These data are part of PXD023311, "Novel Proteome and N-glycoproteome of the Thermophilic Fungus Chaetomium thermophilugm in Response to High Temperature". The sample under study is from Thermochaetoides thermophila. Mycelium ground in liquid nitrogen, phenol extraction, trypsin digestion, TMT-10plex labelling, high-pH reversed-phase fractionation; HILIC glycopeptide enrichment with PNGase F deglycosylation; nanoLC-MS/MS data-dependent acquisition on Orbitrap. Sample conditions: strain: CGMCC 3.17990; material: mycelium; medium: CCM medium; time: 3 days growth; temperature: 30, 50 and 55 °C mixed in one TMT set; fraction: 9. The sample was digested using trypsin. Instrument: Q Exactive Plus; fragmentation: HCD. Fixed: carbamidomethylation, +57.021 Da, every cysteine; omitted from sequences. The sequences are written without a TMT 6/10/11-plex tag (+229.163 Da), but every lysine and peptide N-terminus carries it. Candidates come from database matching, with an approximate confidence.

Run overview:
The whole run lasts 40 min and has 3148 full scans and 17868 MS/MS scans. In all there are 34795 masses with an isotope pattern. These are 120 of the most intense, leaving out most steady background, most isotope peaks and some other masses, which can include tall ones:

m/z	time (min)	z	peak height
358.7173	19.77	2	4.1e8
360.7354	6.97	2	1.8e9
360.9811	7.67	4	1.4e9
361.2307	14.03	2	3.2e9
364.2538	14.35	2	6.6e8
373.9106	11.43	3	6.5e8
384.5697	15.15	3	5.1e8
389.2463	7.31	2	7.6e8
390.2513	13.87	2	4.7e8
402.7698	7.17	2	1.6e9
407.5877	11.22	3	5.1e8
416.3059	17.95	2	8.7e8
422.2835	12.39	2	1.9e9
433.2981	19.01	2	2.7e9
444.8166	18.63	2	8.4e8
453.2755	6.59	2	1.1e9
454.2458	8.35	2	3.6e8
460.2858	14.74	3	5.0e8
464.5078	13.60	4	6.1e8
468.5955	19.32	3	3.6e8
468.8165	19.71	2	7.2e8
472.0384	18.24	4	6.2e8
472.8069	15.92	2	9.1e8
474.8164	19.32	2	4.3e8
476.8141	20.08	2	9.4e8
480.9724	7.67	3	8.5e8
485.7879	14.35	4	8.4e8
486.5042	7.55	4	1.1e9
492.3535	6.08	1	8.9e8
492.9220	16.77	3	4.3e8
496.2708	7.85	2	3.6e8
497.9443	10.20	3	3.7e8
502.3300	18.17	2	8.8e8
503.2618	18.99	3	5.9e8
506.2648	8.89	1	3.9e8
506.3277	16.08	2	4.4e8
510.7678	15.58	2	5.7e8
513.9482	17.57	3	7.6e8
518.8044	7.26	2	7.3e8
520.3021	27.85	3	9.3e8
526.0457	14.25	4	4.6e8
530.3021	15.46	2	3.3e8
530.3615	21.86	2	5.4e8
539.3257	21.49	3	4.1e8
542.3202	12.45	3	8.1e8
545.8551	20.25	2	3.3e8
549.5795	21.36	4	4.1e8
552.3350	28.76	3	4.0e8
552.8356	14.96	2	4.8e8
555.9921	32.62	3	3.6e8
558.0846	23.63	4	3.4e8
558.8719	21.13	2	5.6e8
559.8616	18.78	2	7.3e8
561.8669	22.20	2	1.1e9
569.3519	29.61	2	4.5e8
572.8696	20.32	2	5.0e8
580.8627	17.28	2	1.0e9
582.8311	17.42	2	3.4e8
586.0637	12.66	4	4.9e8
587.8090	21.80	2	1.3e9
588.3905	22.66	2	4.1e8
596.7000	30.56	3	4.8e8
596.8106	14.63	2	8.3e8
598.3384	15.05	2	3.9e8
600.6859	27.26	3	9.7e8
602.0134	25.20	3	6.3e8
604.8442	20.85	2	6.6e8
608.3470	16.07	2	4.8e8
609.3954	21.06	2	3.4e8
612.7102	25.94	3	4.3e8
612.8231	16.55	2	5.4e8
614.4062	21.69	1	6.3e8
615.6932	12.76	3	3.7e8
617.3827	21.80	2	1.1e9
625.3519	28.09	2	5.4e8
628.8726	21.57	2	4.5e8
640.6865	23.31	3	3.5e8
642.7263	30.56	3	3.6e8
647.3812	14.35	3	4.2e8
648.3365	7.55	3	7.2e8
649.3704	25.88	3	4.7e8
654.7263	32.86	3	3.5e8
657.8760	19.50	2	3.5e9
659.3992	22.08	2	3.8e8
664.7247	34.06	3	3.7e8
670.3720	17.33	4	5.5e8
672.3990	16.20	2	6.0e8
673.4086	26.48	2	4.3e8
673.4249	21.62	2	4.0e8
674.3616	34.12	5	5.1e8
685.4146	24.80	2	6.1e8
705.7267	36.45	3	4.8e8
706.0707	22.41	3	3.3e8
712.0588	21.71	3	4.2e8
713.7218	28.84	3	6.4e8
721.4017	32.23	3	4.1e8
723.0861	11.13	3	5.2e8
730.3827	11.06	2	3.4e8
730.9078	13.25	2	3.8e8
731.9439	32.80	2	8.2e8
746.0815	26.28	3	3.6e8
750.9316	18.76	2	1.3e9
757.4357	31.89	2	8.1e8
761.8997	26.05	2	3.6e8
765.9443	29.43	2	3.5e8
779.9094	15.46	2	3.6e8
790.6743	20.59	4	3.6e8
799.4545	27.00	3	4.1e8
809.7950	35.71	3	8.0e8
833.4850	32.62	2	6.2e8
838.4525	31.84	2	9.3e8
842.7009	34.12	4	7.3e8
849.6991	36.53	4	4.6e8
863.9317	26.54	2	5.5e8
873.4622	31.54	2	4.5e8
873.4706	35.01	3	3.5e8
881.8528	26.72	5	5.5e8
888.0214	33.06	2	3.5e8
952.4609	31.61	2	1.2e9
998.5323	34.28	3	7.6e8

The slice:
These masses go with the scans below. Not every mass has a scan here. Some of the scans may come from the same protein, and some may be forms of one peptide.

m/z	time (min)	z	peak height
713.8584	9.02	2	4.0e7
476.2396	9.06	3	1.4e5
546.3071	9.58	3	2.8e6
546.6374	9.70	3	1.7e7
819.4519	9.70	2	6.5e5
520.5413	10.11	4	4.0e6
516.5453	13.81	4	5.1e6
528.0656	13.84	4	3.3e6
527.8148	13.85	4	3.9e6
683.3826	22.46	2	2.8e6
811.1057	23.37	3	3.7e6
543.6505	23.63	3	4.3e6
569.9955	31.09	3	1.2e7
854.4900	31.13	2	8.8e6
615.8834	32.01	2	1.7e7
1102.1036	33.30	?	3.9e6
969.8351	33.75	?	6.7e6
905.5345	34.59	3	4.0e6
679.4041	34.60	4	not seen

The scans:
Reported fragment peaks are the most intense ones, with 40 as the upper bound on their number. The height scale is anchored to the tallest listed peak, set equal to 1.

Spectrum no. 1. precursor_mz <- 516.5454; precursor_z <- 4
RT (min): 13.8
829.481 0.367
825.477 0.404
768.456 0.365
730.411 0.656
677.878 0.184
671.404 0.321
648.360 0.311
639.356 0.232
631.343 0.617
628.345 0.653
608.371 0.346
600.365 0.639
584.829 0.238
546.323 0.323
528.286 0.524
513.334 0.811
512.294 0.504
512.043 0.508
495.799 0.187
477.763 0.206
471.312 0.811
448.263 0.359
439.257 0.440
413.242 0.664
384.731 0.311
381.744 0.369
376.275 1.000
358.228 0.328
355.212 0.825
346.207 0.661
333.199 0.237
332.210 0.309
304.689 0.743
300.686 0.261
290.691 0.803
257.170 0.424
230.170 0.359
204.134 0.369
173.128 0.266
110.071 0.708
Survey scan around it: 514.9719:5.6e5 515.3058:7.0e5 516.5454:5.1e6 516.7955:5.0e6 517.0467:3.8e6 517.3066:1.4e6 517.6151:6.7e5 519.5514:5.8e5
Best candidate: QLHTVSLTEGPASHK
Confidence in the match: 0.99
Runners-up: none
Labelled peaks: [(110.07, "immonium H"), (230.17, "whole tag"), (257.17, "y2++"), (300.69, "y3++"), (304.69, "b3++"), (346.21, "b4-H2O++"), (355.21, "b4++"), (358.23, "b1+"), (376.28, "y1+"), (384.73, "y5++"), (413.24, "y6++"), (439.26, "b6-H2O++"), (448.26, "b6++"), (471.31, "b2+"), (477.76, "y7++"), (495.80, "b7-H2O++"), (512.04, "precursor-H2O++++"), (512.29, "precursor-NH3++++"), (513.33, "y2+"), (528.29, "y8++"), (546.32, "b8-H2O++"), (584.83, "y9++"), (600.37, "y3+"), (608.37, "b3+"), (628.35, "y10++"), (639.36, "b10-H2O++"), (648.36, "b10++"), (671.40, "y4+"), (677.88, "y11++"), (768.46, "y5+"), (825.48, "y6+")]

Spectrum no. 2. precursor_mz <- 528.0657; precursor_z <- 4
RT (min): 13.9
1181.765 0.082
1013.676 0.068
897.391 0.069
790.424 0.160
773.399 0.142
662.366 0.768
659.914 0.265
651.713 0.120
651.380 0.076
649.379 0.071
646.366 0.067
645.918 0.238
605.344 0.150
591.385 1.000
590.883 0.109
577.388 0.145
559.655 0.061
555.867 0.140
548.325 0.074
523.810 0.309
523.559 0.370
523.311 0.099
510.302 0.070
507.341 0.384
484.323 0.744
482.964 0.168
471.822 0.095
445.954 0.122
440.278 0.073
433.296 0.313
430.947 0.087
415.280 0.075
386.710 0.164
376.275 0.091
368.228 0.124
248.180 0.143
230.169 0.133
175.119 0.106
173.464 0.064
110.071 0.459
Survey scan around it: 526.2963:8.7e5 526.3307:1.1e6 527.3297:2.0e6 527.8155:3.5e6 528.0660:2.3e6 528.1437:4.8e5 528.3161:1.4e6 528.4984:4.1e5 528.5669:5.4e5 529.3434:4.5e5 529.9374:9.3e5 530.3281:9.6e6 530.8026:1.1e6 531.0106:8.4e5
Best candidate: LKELAPAHQGGN(+0.98)GK as its M+1 isotope
Confidence in the match: 0.90
Runners-up: none
Labelled peaks: [(110.07, "immonium H"), (230.17, "whole tag"), (376.28, "y1+"), (415.28, "b3++"), (433.30, "y2+"), (440.28, "b8+++"), (471.82, "b4++"), (482.96, "b9+++"), (507.34, "b5++"), (523.31, "precursor-H2O++++"), (523.56, "precursor-NH3++++"), (523.81, "precursor-NH3++++ isotope"), (548.33, "y3+"), (555.87, "b6++"), (591.39, "b7++"), (605.34, "y4+"), (659.91, "b8++"), (662.37, "y5+"), (773.40, "y6-NH3+"), (790.42, "y6+"), (1013.68, "b5+"), (1181.77, "b7+")]

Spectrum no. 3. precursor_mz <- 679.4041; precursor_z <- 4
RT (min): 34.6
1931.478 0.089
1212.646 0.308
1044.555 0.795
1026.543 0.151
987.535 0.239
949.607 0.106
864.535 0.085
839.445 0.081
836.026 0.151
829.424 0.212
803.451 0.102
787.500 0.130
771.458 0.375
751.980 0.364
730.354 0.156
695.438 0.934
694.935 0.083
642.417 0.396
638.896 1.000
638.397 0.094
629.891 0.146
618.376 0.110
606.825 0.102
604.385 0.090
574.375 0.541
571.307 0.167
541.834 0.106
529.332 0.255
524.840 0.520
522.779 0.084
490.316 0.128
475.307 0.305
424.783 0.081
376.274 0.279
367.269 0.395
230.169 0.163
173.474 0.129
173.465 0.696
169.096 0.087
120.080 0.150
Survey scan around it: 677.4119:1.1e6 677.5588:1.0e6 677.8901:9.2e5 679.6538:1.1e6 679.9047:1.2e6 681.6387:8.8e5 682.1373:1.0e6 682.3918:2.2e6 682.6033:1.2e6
Best candidate: WLIETDGPALLEVVTDKK
Confidence in the match: 0.99
Runners-up: none
Labelled peaks: [(169.10, "int(PA)"), (230.17, "whole tag"), (367.27, "y2++"), (376.27, "y1+"), (424.78, "y3++"), (475.31, "y4++"), (524.84, "y5++"), (529.33, "b2+"), (574.38, "y6++"), (629.89, "y7-H2O++"), (638.90, "y7++"), (642.42, "b3+"), (695.44, "y8++"), (751.98, "y9++"), (771.46, "b4+"), (787.50, "y10++"), (836.03, "y11++"), (864.54, "y12++"), (949.61, "y4+"), (987.54, "b6+"), (1026.54, "b7-H2O+"), (1044.56, "b7+"), (1212.65, "b9+")]

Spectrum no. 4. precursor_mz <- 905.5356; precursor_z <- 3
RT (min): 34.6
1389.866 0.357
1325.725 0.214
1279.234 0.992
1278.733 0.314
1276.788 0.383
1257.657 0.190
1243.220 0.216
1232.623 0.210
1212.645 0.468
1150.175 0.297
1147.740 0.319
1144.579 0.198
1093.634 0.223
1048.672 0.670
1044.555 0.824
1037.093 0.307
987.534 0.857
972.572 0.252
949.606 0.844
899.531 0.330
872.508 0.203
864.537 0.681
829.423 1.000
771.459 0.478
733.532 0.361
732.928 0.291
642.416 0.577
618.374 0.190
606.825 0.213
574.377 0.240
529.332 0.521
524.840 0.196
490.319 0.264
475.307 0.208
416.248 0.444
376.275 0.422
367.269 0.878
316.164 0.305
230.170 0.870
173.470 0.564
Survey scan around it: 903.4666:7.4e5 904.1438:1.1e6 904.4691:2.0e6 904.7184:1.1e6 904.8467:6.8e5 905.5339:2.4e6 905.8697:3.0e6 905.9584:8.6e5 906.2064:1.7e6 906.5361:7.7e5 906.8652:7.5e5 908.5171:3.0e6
The same neutral mass as scan 3, in a different charge state and at about the same time. Recurring here: that scan's b9+, y1+, y2++, y4+, y4++, y5++, y6++ and y12++.
Best candidate: WLIETDGPALLEVVTDKK
Confidence in the match: 0.99
Runners-up: none
Labelled peaks: [(230.17, "whole tag"), (367.27, "y2++"), (376.28, "y1+"), (416.25, "b1+"), (475.31, "y4++"), (524.84, "y5++"), (529.33, "b2+"), (574.38, "y6++"), (642.42, "b3+"), (733.53, "y2+"), (771.46, "b4+"), (864.54, "y12++"), (872.51, "b5+"), (899.53, "precursor-H2O+++"), (949.61, "y4+"), (972.57, "y14++"), (987.53, "b6+"), (1037.09, "y15++"), (1044.56, "b7+"), (1048.67, "y5+"), (1093.63, "y16++"), (1147.74, "y6+"), (1150.18, "y17++"), (1212.65, "b9+"), (1276.79, "y7+"), (1325.73, "b10+"), (1389.87, "y8+")]

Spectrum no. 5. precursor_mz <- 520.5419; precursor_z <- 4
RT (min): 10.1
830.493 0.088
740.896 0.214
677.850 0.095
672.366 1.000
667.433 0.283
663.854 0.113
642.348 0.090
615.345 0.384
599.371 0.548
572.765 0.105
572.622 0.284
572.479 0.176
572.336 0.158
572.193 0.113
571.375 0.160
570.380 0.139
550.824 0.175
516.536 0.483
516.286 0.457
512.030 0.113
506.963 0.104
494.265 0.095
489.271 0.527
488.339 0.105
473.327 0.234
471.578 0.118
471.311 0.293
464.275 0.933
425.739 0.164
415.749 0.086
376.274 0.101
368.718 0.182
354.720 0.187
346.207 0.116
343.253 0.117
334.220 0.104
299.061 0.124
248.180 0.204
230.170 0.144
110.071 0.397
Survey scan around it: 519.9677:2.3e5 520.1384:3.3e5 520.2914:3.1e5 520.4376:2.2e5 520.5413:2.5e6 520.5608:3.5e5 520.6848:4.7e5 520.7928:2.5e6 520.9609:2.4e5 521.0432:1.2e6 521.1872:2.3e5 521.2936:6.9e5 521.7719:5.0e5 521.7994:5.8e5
Best candidate: LQQHNENYRPPPK
Confidence in the match: 0.99
Runners-up: none
Labelled peaks: [(110.07, "immonium H"), (230.17, "whole tag"), (334.22, "y4++"), (343.25, "b1+"), (368.72, "b4++"), (376.27, "y1+"), (425.74, "b5++"), (471.31, "b2+"), (471.58, "b9+++"), (473.33, "y2+"), (494.27, "y10+++"), (516.29, "precursor-NH3++++"), (516.54, "precursor-NH3++++ isotope"), (550.82, "y7++"), (570.38, "y3+"), (571.38, "a3+"), (599.37, "b3+"), (615.35, "y8++"), (663.85, "y9-NH3++"), (667.43, "y4+"), (672.37, "y9++"), (740.90, "y10++")]

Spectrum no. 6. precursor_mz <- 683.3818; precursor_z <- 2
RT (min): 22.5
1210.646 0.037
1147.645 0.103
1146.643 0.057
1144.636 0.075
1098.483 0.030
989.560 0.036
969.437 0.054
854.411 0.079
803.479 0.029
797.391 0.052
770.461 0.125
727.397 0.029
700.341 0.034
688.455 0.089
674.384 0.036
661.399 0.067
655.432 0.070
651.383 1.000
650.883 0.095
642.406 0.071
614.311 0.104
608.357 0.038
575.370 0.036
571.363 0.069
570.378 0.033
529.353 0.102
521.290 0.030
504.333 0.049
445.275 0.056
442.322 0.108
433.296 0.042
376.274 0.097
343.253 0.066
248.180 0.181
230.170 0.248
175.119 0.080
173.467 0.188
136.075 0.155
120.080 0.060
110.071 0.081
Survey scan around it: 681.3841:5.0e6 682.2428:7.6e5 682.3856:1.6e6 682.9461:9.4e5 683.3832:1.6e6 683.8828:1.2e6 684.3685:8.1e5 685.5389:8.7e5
Best candidate: M(+15.99)WDLAAGK
Confidence in the match: 0.90
Runners-up: none
Labelled peaks: [(230.17, "whole tag"), (376.27, "y1+"), (433.30, "y2+"), (504.33, "y3+"), (575.37, "y4+"), (614.31, "b3-CH4SO+"), (651.38, "precursor-CH4SO++"), (674.38, "precursor-H2O++"), (688.46, "y5+"), (727.40, "b4-CH4SO+"), (803.48, "y6+"), (989.56, "y7+")]

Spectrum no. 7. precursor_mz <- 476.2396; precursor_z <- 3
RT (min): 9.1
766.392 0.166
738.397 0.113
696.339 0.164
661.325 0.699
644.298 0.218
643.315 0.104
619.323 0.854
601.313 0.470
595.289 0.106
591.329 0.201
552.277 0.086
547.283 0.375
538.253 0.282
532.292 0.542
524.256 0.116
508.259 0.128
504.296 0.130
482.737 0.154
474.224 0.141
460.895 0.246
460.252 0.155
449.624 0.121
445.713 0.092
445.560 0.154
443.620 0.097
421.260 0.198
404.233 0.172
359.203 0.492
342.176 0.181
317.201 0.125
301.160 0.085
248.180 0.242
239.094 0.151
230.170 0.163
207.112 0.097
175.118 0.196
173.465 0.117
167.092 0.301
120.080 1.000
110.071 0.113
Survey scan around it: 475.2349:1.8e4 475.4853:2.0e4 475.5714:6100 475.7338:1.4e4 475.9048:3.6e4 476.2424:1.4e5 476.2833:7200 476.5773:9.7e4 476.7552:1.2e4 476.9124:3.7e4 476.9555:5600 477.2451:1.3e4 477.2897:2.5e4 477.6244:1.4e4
Best candidate: SSQSFNSTPSR
Confidence in the match: 0.99
Runners-up: none
Labelled peaks: [(120.08, "immonium F"), (175.12, "y1+"), (230.17, "whole tag"), (317.20, "b1+"), (342.18, "y3-NH3+"), (359.20, "y3+"), (404.23, "b2+"), (460.25, "y4+"), (504.30, "a3+"), (532.29, "b3+"), (547.28, "y5+"), (591.33, "a4+"), (601.31, "b4-H2O+"), (619.32, "b4+"), (643.32, "y6-H2O+"), (644.30, "y6-NH3+"), (661.33, "y6+"), (738.40, "a5+"), (766.39, "b5+")]

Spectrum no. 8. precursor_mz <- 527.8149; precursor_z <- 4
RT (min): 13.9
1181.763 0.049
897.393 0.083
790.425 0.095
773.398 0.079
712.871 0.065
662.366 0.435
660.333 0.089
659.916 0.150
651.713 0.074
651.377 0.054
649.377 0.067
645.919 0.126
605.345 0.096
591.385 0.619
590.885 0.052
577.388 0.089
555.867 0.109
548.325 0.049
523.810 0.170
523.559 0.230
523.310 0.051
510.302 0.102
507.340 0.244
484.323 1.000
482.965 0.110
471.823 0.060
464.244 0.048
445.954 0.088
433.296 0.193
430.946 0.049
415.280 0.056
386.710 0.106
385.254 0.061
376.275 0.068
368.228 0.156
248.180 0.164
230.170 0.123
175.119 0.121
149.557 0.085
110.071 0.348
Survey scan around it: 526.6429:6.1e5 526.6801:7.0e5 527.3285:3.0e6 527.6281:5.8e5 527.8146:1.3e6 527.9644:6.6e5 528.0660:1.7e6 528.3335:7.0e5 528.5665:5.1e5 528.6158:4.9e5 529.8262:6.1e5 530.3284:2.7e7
Best candidate: LKELAPAHQGGN(+0.98)GK
Confidence in the match: 0.99
Runners-up: none
Labelled peaks: [(110.07, "immonium H"), (230.17, "whole tag"), (376.28, "y1+"), (415.28, "b3++"), (433.30, "y2+"), (464.24, "y7++"), (471.82, "b4++"), (482.97, "b9+++"), (507.34, "b5++"), (523.31, "precursor-H2O++++"), (523.56, "precursor-NH3++++"), (523.81, "precursor-NH3++++ isotope"), (548.33, "y3+"), (555.87, "b6++"), (591.39, "b7++"), (605.35, "y4+"), (659.92, "b8++"), (662.37, "y5+"), (773.40, "y6-NH3+"), (790.43, "y6+"), (1181.76, "b7+")]

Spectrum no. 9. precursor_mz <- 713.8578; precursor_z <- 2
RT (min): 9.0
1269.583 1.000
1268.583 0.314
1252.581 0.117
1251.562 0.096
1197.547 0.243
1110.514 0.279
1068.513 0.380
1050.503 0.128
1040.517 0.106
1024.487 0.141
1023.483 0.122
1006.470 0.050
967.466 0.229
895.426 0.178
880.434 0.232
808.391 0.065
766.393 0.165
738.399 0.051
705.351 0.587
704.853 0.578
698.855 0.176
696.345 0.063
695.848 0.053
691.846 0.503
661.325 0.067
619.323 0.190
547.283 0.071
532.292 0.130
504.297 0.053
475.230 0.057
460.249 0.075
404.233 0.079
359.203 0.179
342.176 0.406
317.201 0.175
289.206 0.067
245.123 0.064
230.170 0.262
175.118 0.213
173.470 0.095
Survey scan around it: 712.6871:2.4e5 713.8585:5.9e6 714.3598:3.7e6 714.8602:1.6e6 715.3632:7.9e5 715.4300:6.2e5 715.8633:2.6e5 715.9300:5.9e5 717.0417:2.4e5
The same neutral mass as scan 7, in a different charge state and at about the same time. Recurring here: that scan's b3+, b4+, b5+, y1+, y3+, y4+, y5+ and y6+.
Best candidate: SSQSFNSTPSR
Confidence in the match: 0.99
Runners-up: none
Labelled peaks: [(175.12, "y1+"), (230.17, "whole tag"), (245.12, "y2-NH3+"), (289.21, "a1+"), (317.20, "b1+"), (342.18, "y3-NH3+"), (359.20, "y3+"), (404.23, "b2+"), (460.25, "y4+"), (504.30, "a3+"), (532.29, "b3+"), (547.28, "y5+"), (619.32, "b4+"), (661.33, "y6+"), (704.85, "precursor-H2O++"), (705.35, "precursor-NH3++"), (738.40, "a5+"), (766.39, "b5+"), (808.39, "y7+"), (880.43, "b6+"), (895.43, "y8+"), (967.47, "b7+"), (1023.48, "y9+"), (1024.49, "y9+ isotope"), (1040.52, "a8+"), (1050.50, "b8-H2O+"), (1068.51, "b8+"), (1110.51, "y10+")]

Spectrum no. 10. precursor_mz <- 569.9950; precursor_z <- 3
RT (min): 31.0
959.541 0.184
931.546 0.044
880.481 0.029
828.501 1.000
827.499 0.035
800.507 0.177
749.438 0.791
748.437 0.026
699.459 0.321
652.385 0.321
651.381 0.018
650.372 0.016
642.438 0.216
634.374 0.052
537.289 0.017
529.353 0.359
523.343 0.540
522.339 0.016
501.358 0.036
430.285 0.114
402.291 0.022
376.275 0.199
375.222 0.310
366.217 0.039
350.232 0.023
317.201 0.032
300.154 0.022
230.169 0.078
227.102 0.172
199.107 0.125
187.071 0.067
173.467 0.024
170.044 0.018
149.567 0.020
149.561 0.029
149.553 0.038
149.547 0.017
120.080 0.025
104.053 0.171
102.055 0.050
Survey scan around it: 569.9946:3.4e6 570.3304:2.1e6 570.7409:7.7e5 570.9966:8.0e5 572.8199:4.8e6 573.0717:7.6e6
Best candidate: SLVLGEMPEFK
Confidence in the match: 0.99
Runners-up: none
Labelled peaks: [(102.06, "immonium E"), (104.05, "immonium M"), (120.08, "immonium F"), (187.07, "int(GE)"), (199.11, "int(PE-CO)"), (227.10, "int(PE)"), (230.17, "whole tag"), (300.15, "int(LGE)"), (317.20, "b1+"), (366.22, "y4-H2O++"), (375.22, "y4++"), (376.28, "y1+"), (402.29, "a2+"), (430.29, "b2+"), (501.36, "a3+"), (523.34, "y2+"), (529.35, "b3+"), (634.37, "y3-H2O+"), (642.44, "b4+"), (652.39, "y3+"), (699.46, "b5+"), (749.44, "y4+"), (800.51, "a6+"), (828.50, "b6+"), (880.48, "y5+"), (931.55, "a7+"), (959.54, "b7+")]

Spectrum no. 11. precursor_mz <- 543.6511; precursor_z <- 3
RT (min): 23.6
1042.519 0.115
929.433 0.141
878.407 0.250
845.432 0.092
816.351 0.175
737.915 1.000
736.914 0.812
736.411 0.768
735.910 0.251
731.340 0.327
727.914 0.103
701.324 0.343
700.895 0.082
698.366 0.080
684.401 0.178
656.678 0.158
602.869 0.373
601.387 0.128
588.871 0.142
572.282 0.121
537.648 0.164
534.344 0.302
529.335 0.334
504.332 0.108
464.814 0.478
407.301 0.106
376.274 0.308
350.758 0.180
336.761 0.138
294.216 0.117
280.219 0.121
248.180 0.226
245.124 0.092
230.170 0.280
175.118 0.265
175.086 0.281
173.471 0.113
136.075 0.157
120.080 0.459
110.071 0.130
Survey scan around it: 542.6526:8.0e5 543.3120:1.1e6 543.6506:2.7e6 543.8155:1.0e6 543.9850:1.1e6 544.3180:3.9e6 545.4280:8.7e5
Best candidate: KIIDEFYSR
Confidence in the match: 0.99
Runners-up: none
Labelled peaks: [(120.08, "immonium F"), (136.08, "immonium Y"), (175.12, "y1+"), (230.17, "whole tag"), (245.12, "y2-NH3+"), (294.22, "b1++"), (350.76, "b2++"), (407.30, "b3++"), (464.81, "b4++"), (529.34, "b5++"), (537.65, "precursor-H2O+++"), (572.28, "y4+"), (602.87, "b6++"), (684.40, "b7++"), (701.32, "y5+"), (727.91, "b8++"), (816.35, "y6+"), (929.43, "y7+"), (1042.52, "y8+")]

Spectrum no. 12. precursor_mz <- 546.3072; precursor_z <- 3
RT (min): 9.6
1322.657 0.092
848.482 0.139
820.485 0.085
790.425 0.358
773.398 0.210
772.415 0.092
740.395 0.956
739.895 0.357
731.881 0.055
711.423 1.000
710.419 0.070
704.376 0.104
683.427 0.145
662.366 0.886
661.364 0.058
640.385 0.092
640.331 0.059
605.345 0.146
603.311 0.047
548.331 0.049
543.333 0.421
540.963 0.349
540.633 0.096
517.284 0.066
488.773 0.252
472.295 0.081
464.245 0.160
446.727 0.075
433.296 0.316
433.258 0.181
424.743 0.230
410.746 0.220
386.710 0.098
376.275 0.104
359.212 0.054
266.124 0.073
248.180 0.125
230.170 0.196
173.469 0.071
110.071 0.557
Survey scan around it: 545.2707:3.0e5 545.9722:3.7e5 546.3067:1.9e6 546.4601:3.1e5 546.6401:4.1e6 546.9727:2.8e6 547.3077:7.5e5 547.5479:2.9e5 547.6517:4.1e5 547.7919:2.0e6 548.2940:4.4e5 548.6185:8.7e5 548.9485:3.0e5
Best candidate: ELAPAHQGGNGK
Confidence in the match: 0.99
Runners-up: none
Labelled peaks: [(110.07, "immonium H"), (230.17, "whole tag"), (266.12, "int(HQ)"), (359.21, "b1+"), (376.28, "y1+"), (386.71, "y6-NH3++"), (424.74, "b6++"), (433.30, "y2+"), (472.30, "b2+"), (488.77, "b7++"), (517.28, "b8++"), (540.63, "precursor-NH3+++"), (543.33, "b3+"), (640.39, "b4+"), (683.43, "a5+"), (711.42, "b5+"), (772.42, "y6-NH3+"), (820.49, "a6+"), (848.48, "b6+")]

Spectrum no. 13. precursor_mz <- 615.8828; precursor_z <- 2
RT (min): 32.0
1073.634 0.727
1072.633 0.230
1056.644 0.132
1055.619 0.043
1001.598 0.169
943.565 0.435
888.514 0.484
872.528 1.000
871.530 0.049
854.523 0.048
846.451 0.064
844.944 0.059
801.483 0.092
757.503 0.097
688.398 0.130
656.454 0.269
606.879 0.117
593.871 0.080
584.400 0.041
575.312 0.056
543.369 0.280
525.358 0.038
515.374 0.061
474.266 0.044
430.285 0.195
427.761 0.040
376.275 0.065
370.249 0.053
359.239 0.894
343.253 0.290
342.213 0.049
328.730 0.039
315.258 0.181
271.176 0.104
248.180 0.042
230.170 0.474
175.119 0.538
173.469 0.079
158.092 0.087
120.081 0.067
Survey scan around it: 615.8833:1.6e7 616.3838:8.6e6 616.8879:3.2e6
Best candidate: LSILTDALR
Confidence in the match: 0.99
Runners-up: none
Labelled peaks: [(158.09, "y1-NH3+"), (175.12, "y1+"), (230.17, "whole tag"), (271.18, "y2-NH3+"), (315.26, "a1+"), (342.21, "y3-NH3+"), (343.25, "b1+"), (359.24, "y3+"), (430.29, "b2+"), (474.27, "y4+"), (515.37, "a3+"), (525.36, "b3-H2O+"), (543.37, "b3+"), (575.31, "y5+"), (606.88, "precursor-H2O++"), (656.45, "b4+"), (688.40, "y6+"), (757.50, "b5+"), (801.48, "y7+"), (854.52, "b6-H2O+"), (872.53, "b6+"), (888.51, "y8+"), (943.57, "b7+"), (1056.64, "b8+")]

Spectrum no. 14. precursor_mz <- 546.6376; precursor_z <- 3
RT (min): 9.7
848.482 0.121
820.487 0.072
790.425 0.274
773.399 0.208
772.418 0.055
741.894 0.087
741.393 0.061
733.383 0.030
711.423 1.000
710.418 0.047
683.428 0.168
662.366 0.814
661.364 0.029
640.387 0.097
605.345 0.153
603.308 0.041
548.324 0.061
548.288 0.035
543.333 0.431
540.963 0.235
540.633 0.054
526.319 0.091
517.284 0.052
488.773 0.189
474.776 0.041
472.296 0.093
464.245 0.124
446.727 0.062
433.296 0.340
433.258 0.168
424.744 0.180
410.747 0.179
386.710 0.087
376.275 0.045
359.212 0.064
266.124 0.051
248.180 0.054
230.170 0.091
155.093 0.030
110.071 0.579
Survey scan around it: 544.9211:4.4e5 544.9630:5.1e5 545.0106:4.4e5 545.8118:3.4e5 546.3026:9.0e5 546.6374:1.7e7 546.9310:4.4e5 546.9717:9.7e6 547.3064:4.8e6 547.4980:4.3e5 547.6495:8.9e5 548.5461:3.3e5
Compared with scan 12, this peptide measures about 0.99 Da heavier. Recurring here: scan 12's b4+, b5+, b6+, b6++, b7++, b8++, y1+ and y2+.
Best candidate: ELAPAHQGGN(+0.98)GK
Confidence in the match: 0.99
Runners-up: none
Labelled peaks: [(110.07, "immonium H"), (230.17, "whole tag"), (266.12, "int(HQ)"), (359.21, "b1+"), (376.28, "y1+"), (424.74, "b6++"), (433.30, "y2+"), (464.25, "y7++"), (472.30, "b2+"), (488.77, "b7++"), (517.28, "b8++"), (540.63, "precursor-H2O+++"), (540.96, "precursor-NH3+++"), (543.33, "b3+"), (548.29, "y9++"), (548.32, "y3+"), (603.31, "b10++"), (605.35, "y4+"), (640.39, "b4+"), (662.37, "y5+"), (683.43, "a5+"), (711.42, "b5+"), (773.40, "y6-NH3+"), (790.43, "y6+"), (820.49, "a6+"), (848.48, "b6+")]

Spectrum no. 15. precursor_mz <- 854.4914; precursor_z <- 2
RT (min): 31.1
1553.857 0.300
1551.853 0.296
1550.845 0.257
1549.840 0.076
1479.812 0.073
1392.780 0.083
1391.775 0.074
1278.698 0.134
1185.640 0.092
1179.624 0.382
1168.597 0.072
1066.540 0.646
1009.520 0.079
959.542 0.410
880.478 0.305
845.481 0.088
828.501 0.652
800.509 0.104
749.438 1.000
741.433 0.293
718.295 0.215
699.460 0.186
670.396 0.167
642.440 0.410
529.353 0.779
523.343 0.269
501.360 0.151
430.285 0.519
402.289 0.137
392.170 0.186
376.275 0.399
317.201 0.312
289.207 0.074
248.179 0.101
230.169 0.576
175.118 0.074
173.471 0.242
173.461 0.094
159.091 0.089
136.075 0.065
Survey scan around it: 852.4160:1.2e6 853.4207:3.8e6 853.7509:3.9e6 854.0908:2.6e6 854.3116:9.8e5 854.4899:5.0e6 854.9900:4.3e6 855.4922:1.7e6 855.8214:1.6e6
Same neutral mass as scan 10, at another charge and at about the same time. The peaks in common include scan 10's b4+, b5+, b6+, b7+, y1+, y2+, y4+ and y5+.
Best candidate: SLVLGEMPEFK
Confidence in the match: 0.99
Runners-up: none
Labelled peaks: [(230.17, "whole tag"), (289.21, "a1+"), (317.20, "b1+"), (376.28, "y1+"), (402.29, "a2+"), (430.29, "b2+"), (501.36, "a3+"), (523.34, "y2+"), (529.35, "b3+"), (642.44, "b4+"), (699.46, "b5+"), (749.44, "y4+"), (800.51, "a6+"), (828.50, "b6+"), (845.48, "precursor-H2O++"), (880.48, "y5+"), (959.54, "b7+"), (1009.52, "y6+"), (1066.54, "y7+"), (1179.62, "y8+"), (1185.64, "b9+"), (1278.70, "y9+"), (1391.78, "y10+"), (1392.78, "y10+ isotope")]

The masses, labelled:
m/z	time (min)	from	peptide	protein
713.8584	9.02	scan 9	SSQSFNSTPSR	Acetolactate synthase (G0S4K5)
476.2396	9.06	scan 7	SSQSFNSTPSR	Acetolactate synthase (G0S4K5)
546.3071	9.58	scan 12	ELAPAHQGGNGK	Putative cell wall protein (G0SEF6)
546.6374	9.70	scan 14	ELAPAHQGGN(+0.98)GK	Putative cell wall protein (G0SEF6)
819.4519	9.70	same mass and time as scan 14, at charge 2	ELAPAHQGGN(+0.98)GK	Putative cell wall protein (G0SEF6)
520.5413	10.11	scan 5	LQQHNENYRPPPK	UBX domain-containing protein (G0SH90)
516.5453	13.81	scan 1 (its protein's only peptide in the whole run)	QLHTVSLTEGPASHK	SMP-30/Gluconolactonase/LRE-like region domain-containing protein (G0S5C2) (rests on one peptide)
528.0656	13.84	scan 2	LKELAPAHQGGN(+0.98)GK as its M+1 isotope	Putative cell wall protein (G0SEF6)
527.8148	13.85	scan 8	LKELAPAHQGGN(+0.98)GK	Putative cell wall protein (G0SEF6)
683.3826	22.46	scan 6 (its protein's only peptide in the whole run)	M(+15.99)WDLAAGK	Pre-mRNA-splicing factor PRP46 (G0S066) (rests on one peptide)
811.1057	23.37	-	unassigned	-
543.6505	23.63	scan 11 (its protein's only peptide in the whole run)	KIIDEFYSR	Vacuolar proton pump subunit B (G0RY39) (rests on one peptide)
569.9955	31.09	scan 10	SLVLGEMPEFK	UBX domain-containing protein (G0SH90)
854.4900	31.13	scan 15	SLVLGEMPEFK	UBX domain-containing protein (G0SH90)
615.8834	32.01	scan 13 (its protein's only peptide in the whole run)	LSILTDALR	CDP-diacylglycerol--glycerol-3-phosphate 3-phosphatidyltransferase (G0S776) (rests on one peptide)
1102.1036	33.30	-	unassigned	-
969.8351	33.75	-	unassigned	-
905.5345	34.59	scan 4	WLIETDGPALLEVVTDKK	Acetolactate synthase (G0S4K5)
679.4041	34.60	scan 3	WLIETDGPALLEVVTDKK	Acetolactate synthase (G0S4K5)

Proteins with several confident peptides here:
- Scans 2, 8, 12 and 14: 2 peptides of Putative cell wall protein (CTHT_0063570, G0SEF6, Chaetomium thermophilum). These scans cover residues 328-341 of its 400 residues.
- Scans 3, 4, 7 and 9: 2 peptides of Acetolactate synthase (CTHT_0031330, G0S4K5, Chaetomium thermophilum). These scans cover residues 62-72 and 639-656 of its 696 residues.
- Scans 5, 10 and 15: 2 peptides of UBX domain-containing protein (CTHT_0069140, G0SH90, Chaetomium thermophilum). These scans cover residues 229-241 and 347-357 of its 367 residues.